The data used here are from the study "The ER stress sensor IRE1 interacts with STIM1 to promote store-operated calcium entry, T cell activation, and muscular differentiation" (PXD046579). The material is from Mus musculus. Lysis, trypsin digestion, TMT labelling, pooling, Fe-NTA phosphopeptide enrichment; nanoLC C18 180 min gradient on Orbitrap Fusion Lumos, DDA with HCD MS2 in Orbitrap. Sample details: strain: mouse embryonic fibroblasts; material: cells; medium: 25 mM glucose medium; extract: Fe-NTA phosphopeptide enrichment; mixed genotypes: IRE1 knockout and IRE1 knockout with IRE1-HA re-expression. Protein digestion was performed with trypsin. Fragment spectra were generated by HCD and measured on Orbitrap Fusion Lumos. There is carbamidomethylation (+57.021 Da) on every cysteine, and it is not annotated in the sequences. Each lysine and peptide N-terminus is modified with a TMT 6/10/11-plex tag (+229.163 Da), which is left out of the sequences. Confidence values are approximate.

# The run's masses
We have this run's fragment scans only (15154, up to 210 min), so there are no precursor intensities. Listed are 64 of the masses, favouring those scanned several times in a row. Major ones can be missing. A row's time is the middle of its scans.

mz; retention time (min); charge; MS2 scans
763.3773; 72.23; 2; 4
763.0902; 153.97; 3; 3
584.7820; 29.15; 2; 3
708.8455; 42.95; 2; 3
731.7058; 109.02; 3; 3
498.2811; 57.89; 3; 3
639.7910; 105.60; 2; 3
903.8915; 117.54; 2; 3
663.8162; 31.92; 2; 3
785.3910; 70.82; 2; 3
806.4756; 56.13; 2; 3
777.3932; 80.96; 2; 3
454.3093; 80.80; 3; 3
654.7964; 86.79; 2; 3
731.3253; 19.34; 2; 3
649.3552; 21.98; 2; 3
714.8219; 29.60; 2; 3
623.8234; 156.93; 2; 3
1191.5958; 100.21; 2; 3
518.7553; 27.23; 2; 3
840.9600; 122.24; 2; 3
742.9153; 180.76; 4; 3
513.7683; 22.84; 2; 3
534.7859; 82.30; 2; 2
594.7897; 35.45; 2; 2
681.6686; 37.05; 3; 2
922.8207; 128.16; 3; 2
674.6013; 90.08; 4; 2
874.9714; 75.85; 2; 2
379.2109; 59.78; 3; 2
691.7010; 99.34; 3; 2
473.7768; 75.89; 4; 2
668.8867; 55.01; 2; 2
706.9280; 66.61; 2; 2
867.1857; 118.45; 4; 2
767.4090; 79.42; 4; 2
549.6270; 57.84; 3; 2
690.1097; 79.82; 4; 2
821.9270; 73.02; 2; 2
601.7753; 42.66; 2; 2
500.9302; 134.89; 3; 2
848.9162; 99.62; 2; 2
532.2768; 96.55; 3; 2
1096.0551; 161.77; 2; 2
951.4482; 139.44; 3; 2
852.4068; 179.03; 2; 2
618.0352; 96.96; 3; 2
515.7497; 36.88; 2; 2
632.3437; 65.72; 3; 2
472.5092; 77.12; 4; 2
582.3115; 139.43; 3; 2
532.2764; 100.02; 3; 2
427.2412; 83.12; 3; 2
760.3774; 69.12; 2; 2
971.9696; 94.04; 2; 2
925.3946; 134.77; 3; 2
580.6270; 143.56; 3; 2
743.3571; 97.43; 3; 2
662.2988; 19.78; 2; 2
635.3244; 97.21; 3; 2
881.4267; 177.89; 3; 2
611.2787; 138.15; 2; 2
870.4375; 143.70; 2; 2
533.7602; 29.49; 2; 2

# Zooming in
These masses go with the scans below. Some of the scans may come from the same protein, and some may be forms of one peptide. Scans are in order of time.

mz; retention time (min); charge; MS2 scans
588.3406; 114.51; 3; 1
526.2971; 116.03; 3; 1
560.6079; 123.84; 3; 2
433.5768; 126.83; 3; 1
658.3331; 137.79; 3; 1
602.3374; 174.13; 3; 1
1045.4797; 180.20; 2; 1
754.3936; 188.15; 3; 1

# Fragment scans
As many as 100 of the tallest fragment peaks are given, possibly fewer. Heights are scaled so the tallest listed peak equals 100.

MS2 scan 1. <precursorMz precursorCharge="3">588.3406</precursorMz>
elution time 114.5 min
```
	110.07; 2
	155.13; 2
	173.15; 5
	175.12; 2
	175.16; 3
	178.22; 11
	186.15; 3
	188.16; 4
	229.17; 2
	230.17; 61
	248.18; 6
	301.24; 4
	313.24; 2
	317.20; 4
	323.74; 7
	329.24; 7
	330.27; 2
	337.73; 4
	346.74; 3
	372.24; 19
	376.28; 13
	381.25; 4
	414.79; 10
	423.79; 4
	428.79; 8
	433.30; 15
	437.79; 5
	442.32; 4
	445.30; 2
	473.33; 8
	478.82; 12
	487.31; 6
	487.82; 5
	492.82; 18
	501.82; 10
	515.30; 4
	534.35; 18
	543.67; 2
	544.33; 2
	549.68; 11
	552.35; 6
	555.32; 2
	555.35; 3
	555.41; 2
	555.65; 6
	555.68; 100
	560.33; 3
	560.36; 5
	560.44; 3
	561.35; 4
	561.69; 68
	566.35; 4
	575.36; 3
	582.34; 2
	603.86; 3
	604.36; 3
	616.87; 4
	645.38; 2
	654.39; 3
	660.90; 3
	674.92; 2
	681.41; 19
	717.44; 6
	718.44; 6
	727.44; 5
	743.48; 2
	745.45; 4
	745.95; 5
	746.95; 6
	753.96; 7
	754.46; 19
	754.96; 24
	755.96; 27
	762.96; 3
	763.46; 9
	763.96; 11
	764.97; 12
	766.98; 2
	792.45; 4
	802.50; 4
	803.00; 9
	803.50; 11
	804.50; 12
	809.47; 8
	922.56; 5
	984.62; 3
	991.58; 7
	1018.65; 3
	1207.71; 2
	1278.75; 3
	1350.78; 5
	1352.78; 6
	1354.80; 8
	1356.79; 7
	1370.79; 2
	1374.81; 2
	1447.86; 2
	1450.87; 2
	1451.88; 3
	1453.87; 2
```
Top candidate: SKS(+79.97)LQFTGK, probability 0.99
Identified fragments: 555.68 prec-H3PO4+++; 230.17 whole tag; 681.41 y4; 372.24 b3-H3PO4++; 534.35 y3; 492.82 b5-H3PO4++; 433.30 y2; 376.28 y1; 428.79 b4-H3PO4++; 809.47 y5; 991.58 y7-H3PO4; 922.56 y6; 337.73 b2++; 792.45 y5-NH3; 317.20 b1; 566.35 b6-H3PO4++; 616.87 b7-H3PO4++; 984.62 b5-H3PO4; 582.34 prec-H2O+++; 674.92 y8-H3PO4++; 743.48 b3-H3PO4; 645.38 b8-H3PO4++

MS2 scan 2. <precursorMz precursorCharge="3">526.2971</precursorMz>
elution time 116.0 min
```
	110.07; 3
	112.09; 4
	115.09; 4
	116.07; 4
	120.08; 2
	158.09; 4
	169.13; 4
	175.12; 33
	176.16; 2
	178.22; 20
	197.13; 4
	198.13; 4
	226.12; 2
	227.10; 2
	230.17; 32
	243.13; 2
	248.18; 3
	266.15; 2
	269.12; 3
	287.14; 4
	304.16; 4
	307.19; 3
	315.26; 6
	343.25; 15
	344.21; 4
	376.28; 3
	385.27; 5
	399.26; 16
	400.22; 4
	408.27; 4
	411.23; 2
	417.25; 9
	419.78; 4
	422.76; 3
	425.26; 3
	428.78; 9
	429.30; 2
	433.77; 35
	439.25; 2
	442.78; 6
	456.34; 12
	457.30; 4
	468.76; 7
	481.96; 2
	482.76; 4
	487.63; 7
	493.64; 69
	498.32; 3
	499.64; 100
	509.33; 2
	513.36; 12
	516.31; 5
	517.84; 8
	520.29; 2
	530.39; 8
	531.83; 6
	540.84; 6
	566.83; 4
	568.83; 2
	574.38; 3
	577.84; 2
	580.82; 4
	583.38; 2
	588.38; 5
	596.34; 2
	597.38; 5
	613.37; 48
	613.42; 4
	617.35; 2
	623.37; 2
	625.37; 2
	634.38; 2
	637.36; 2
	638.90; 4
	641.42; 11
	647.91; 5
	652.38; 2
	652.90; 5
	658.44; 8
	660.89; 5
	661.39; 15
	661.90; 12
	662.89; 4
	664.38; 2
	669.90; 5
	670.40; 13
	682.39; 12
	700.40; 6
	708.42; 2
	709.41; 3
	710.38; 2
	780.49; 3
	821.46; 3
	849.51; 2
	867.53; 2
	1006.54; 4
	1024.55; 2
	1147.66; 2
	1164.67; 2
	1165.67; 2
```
Top candidate: LLGQRS(+79.97)PVLER, probability 0.99
Identified fragments: 493.64 prec-H3PO4+++; 613.37 y5; 433.77 b6-H3PO4++; 175.12 y1; 230.17 whole tag; 399.26 b5++; 343.25 b1; 513.36 b3; 682.39 y6-H3PO4; 456.34 b2; 641.42 b4; 417.25 y3; 315.26 a1; 531.83 b8-H3PO4++; 652.90 b10-H3PO4++; 516.31 y4; 588.38 b9-H3PO4++; 158.09 y1-NH3; 169.13 internal PV-CO; 197.13 internal PV; 304.16 y2; 613.42 a4; 112.09 imm(R-NH3); 580.82 b8++; 287.14 y2-NH3; 482.76 b6++; 400.22 y3-NH3; 780.49 b5-NH3; 307.19 y5++; 568.83 y10-H3PO4++; 520.29 prec-H2O+++; 243.13 internal LE; 439.25 internal PVLE; 637.36 b9++; 596.34 y5-NH3

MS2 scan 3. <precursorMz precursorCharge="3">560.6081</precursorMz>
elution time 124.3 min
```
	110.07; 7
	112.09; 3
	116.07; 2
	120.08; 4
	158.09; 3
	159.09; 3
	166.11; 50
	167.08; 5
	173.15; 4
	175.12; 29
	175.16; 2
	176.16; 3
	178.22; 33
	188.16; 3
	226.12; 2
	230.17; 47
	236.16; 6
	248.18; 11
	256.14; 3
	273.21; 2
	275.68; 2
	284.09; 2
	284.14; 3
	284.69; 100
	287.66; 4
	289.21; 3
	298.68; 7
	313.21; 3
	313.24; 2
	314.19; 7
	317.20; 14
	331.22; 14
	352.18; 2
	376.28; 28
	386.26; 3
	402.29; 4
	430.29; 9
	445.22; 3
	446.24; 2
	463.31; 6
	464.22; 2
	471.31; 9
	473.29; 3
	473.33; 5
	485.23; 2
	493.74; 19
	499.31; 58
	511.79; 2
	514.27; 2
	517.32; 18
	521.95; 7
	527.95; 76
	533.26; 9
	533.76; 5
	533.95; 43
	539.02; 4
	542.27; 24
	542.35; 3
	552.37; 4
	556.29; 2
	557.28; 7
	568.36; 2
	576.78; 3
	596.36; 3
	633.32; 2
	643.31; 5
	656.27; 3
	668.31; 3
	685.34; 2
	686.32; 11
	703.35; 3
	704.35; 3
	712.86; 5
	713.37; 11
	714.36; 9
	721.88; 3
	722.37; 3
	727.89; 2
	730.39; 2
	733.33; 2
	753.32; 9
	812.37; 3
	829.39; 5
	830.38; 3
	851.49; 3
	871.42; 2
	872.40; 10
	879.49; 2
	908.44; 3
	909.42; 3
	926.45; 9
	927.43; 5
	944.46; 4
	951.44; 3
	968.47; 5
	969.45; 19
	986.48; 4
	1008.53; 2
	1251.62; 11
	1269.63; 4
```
Top candidate: SLS(+79.97)PPWEQDRR, probability 0.99
Identified fragments: 527.95 prec-H3PO4+++; 499.31 b3-H3PO4; 166.11 y2++; 230.17 whole tag; 175.12 y1; 542.27 y8++; 493.74 y7++; 969.45 y7-NH3; 317.20 b1; 331.22 y2; 1251.62 b9-H3PO4; 686.32 y5-NH3; 872.40 y6-NH3; 753.32 internal PPWEQD; 430.29 b2; 533.26 y8-H2O++; 557.28 y4-NH3; 314.19 y2-NH3; 533.76 y8-NH3++; 968.47 y7-H2O; 287.66 y4++; 986.48 y7; 402.29 a2; 158.09 y1-NH3; 112.09 imm(R-NH3); 256.14 internal PW-CO; 812.37 internal PWEQDR; 445.22 y6++; 313.21 y2-H2O; 596.36 b4-H3PO4; 289.21 a1; 703.35 y5; 284.14 internal PW; 159.09 imm(W); 576.78 y9-H3PO4++; 656.27 internal PWEQD; 871.42 y6-H2O; 633.32 y10-H3PO4++; 556.29 y4-H2O; 446.24 y3; 485.23 y7-NH3++; 879.49 b6-H3PO4; 352.18 y5++; 1008.53 b7-H3PO4; 685.34 y5-H2O

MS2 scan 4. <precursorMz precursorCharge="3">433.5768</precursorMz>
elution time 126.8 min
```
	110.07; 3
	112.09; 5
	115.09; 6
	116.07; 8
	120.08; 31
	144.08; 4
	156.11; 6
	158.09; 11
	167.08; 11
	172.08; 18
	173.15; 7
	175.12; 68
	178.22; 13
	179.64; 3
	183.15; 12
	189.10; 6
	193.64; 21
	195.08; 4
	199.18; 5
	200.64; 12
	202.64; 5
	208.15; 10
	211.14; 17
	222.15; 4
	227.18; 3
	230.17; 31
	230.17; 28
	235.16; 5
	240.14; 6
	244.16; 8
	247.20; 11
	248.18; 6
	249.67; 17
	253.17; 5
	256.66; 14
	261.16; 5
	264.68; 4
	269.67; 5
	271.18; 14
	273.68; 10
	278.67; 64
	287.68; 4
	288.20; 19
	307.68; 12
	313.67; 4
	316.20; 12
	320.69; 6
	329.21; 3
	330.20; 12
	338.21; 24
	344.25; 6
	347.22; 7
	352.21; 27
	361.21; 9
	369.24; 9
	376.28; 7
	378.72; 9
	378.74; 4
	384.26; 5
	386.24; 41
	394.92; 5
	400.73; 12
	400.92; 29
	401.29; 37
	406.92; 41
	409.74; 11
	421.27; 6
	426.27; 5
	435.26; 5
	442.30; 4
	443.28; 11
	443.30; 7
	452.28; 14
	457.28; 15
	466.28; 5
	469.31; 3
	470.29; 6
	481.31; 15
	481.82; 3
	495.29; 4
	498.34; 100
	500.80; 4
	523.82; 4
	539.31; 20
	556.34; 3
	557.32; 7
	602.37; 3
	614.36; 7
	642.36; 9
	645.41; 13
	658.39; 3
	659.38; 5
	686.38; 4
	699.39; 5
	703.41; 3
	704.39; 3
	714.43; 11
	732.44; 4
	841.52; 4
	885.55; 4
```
Top candidate: RTS(+79.97)FPLIR, probability 0.80 or RT(+79.97)SFPLIR, probability 0.20
Identified fragments (first sequence): 498.34 y4; 175.12 y1; 278.67 b3-H3PO4++; 401.29 y3; 120.08 imm(F); 400.92 prec-H3PO4+++; 230.17 whole tag; 352.21 b4-H3PO4++; 193.64 b1++; 288.20 y2; 211.14 internal PL; 249.67 y4++; 481.31 y4-NH3; 457.28 b6-H3PO4++; 271.18 y2-NH3; 645.41 y5; 183.15 internal PL-CO; 400.73 b5-H3PO4++; 158.09 y1-NH3; 714.43 y6-H3PO4; 244.16 b2++; 470.29 b2-NH3; 112.09 imm(R-NH3); 235.16 b2-H2O++; 199.18 internal LI-CO; 384.26 y3-NH3; 556.34 b3-H3PO4; 227.18 internal LI; 469.31 b2-H2O; 703.41 b4-H3PO4

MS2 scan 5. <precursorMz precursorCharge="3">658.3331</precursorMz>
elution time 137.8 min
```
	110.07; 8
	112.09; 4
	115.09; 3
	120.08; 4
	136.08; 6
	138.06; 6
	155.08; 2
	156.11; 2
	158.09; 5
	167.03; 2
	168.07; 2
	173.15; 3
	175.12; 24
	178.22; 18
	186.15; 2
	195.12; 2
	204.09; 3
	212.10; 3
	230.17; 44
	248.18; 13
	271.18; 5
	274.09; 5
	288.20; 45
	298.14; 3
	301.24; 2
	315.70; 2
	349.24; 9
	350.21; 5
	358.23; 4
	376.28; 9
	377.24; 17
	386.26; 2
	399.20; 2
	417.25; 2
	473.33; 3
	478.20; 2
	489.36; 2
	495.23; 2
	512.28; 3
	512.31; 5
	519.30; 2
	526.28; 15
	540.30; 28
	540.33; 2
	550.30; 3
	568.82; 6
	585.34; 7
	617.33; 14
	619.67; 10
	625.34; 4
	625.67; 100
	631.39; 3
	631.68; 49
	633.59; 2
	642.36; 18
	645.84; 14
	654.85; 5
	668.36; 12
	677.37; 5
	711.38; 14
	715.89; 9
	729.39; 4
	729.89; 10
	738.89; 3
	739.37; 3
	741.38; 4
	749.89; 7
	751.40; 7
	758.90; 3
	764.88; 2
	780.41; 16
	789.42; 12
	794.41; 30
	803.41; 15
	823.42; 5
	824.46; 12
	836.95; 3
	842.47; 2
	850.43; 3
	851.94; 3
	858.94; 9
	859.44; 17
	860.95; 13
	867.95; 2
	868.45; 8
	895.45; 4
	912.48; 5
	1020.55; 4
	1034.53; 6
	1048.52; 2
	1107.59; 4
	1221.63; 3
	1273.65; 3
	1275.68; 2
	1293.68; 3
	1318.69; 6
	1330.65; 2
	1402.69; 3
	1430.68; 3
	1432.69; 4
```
Top candidate: FYPNSGRLS(+79.97)GPAELR, probability 0.99
Identified fragments: 625.67 prec-H3PO4+++; 288.20 y2; 230.17 whole tag; 794.41 b13-H3PO4++; 540.30 b2; 175.12 y1; 642.36 y6; 377.24 b1; 526.28 b7++; 645.84 b10-H3PO4++; 617.33 b9-H3PO4++; 711.38 y7-H3PO4; 824.46 y8-H3PO4; 668.36 y13-H3PO4++; 729.89 b12-H3PO4++; 349.24 a1; 751.40 b4; 749.89 y14-H3PO4++; 585.34 y5; 136.08 imm(Y); 1034.53 b7-NH3; 158.09 y1-NH3; 512.31 a2; 271.18 y2-NH3; 120.08 imm(F); 112.09 imm(R-NH3); 625.34 internal PNSGRL; 895.45 b6; 298.14 internal PAE; 212.10 internal PN; 155.08 internal GP; 417.25 y3; 519.30 y10-H3PO4++

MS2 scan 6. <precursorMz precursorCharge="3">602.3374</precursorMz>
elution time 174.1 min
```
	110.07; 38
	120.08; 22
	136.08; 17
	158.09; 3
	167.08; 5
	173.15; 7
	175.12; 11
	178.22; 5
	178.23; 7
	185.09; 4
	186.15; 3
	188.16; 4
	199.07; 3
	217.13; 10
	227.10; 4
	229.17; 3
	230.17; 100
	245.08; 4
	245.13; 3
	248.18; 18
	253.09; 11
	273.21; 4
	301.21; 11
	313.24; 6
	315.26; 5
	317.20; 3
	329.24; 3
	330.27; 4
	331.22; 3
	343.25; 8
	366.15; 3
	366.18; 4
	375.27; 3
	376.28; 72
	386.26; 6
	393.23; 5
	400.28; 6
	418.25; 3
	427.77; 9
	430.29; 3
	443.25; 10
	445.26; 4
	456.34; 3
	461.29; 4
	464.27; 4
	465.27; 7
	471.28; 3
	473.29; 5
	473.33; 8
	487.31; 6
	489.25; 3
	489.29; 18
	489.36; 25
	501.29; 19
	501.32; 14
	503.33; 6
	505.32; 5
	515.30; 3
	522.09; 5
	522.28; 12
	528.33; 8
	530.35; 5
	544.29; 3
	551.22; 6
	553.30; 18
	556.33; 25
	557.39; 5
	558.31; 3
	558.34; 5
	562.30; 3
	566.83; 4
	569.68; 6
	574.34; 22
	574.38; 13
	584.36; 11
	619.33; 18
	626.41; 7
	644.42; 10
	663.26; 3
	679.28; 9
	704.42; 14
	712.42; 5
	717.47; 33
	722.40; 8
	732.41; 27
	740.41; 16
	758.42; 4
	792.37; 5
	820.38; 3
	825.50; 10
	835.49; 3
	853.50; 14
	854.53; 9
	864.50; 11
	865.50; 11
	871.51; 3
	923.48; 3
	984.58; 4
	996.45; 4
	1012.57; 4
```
Top candidate: SGSLPS(+79.97)LHDIIK, probability 0.75 or SGS(+79.97)LPSLHDIIK, probability 0.25
Identified fragments (first sequence): 230.17 whole tag; 376.28 y1; 110.07 imm(H); 717.47 y4; 489.36 y2; 556.33 b4-H2O; 574.34 b4; 553.30 b9-H3PO4++; 740.41 b6-H3PO4; 853.50 b7-H3PO4; 443.25 b3-H2O; 427.77 y5++; 854.53 y5; 569.68 prec-H3PO4+++; 366.18 internal LHD; 820.38 b6-H2O; 317.20 b1

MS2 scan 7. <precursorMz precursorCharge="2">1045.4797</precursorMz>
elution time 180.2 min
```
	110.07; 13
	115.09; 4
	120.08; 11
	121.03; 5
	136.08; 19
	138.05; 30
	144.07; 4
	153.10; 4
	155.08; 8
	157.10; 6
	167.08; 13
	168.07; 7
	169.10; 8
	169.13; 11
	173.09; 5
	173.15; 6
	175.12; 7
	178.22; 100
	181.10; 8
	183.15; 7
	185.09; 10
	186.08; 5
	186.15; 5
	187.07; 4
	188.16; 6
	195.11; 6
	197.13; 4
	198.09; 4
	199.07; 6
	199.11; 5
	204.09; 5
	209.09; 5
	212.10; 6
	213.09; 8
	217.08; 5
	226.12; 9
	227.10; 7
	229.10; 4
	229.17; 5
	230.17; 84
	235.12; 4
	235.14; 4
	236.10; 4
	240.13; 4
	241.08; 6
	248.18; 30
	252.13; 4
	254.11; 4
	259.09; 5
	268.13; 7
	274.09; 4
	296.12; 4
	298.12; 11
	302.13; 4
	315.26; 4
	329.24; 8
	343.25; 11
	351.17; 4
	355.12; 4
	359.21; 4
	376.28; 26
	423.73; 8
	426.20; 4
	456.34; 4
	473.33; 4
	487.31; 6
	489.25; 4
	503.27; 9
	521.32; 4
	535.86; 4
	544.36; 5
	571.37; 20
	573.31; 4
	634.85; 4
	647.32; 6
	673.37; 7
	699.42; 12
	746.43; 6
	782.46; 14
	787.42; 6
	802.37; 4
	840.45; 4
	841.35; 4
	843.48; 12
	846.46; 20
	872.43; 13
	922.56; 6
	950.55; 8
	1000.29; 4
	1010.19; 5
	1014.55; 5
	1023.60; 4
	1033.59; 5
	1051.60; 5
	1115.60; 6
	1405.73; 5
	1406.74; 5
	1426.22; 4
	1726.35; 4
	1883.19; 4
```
Top candidate: ILDQM(+15.99)PATPSS(+79.97)PMYVD, probability 0.80 or ILDQM(+15.99)PATPS(+79.97)SPMYVD, probability 0.05
Identified fragments (first sequence): 230.17 whole tag; 571.37 b3; 846.46 b5; 136.08 imm(Y); 782.46 b5-CH4SO; 699.42 b4; 343.25 b1; 950.55 b7-CH4SO; 1115.60 b8; 1014.55 b7; 1051.60 b8-CH4SO; 315.26 a1; 456.34 b2

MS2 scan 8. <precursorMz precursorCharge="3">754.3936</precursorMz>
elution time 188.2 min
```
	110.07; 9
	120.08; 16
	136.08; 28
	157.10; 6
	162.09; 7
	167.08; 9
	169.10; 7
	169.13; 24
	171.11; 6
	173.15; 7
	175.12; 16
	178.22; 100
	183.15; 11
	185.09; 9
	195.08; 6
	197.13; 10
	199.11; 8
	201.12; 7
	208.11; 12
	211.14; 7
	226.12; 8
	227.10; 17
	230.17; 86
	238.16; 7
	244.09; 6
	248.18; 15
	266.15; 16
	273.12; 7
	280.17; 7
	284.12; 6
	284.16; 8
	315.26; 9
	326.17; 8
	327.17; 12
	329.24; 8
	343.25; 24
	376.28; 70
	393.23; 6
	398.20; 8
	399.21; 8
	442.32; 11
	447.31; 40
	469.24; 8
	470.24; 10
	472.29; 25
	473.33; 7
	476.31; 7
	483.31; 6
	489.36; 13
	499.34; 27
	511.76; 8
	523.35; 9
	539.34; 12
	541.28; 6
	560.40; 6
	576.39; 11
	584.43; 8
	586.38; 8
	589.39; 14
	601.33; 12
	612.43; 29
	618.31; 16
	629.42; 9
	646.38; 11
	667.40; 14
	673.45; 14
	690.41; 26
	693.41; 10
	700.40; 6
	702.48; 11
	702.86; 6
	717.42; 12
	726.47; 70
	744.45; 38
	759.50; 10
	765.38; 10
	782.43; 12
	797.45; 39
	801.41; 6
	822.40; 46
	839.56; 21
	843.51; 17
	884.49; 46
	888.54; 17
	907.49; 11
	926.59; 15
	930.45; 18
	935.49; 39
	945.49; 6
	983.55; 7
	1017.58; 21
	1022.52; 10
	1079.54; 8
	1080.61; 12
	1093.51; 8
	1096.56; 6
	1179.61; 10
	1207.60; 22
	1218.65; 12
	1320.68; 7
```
Top candidate: LCDFGISGQLVDS(+79.97)IAK, probability 0.99
Identified fragments: 230.17 whole tag; 376.28 y1; 822.40 b5; 447.31 y2; 935.49 b6; 744.45 y5-H3PO4; 343.25 b1; 1207.60 b9; 843.51 y6-H3PO4; 618.31 b3; 120.08 imm(F); 907.49 a6; 1179.61 a9; 1022.52 b7; 765.38 b4; 629.42 y4-H3PO4; 315.26 a1; 1079.54 b8; 273.12 internal SGQ; 1320.68 b10; 560.40 y3

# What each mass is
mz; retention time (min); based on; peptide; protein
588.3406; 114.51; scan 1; SKS(+79.97)LQFTGK; Suco
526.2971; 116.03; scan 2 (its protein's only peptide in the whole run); LLGQRS(+79.97)PVLER; Synpo (rests on one peptide)
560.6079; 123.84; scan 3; SLS(+79.97)PPWEQDRR; Mia2
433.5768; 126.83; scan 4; RTS(+79.97)FPLIR (site uncertain); Suco
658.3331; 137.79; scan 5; FYPNSGRLS(+79.97)GPAELR; Mia2
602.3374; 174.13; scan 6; SGSLPS(+79.97)LHDIIK (site uncertain); Suco
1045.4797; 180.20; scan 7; ILDQM(+15.99)PATPSS(+79.97)PMYVD (site uncertain); Map2k4
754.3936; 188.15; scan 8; LCDFGISGQLVDS(+79.97)IAK; Map2k4

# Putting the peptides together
- Scans 1, 4 and 6: 3 peptides of SUN domain-containing ossification factor (Suco, Q8C341). These scans cover residues 1067-1083 and 1220-1231 of its 1250 residues.
- Scans 3 and 5: 2 peptides of Melanoma inhibitory activity protein 2 (Mia2, Q91ZV0). These scans cover residues 1188-1198 and 1220-1234 of its 1396 residues.
- Scans 7 and 8: 2 peptides of Dual specificity mitogen-activated protein kinase kinase 4 (Map2k4, P47809). These scans cover residues 243-258 and 382-397 of its 397 residues.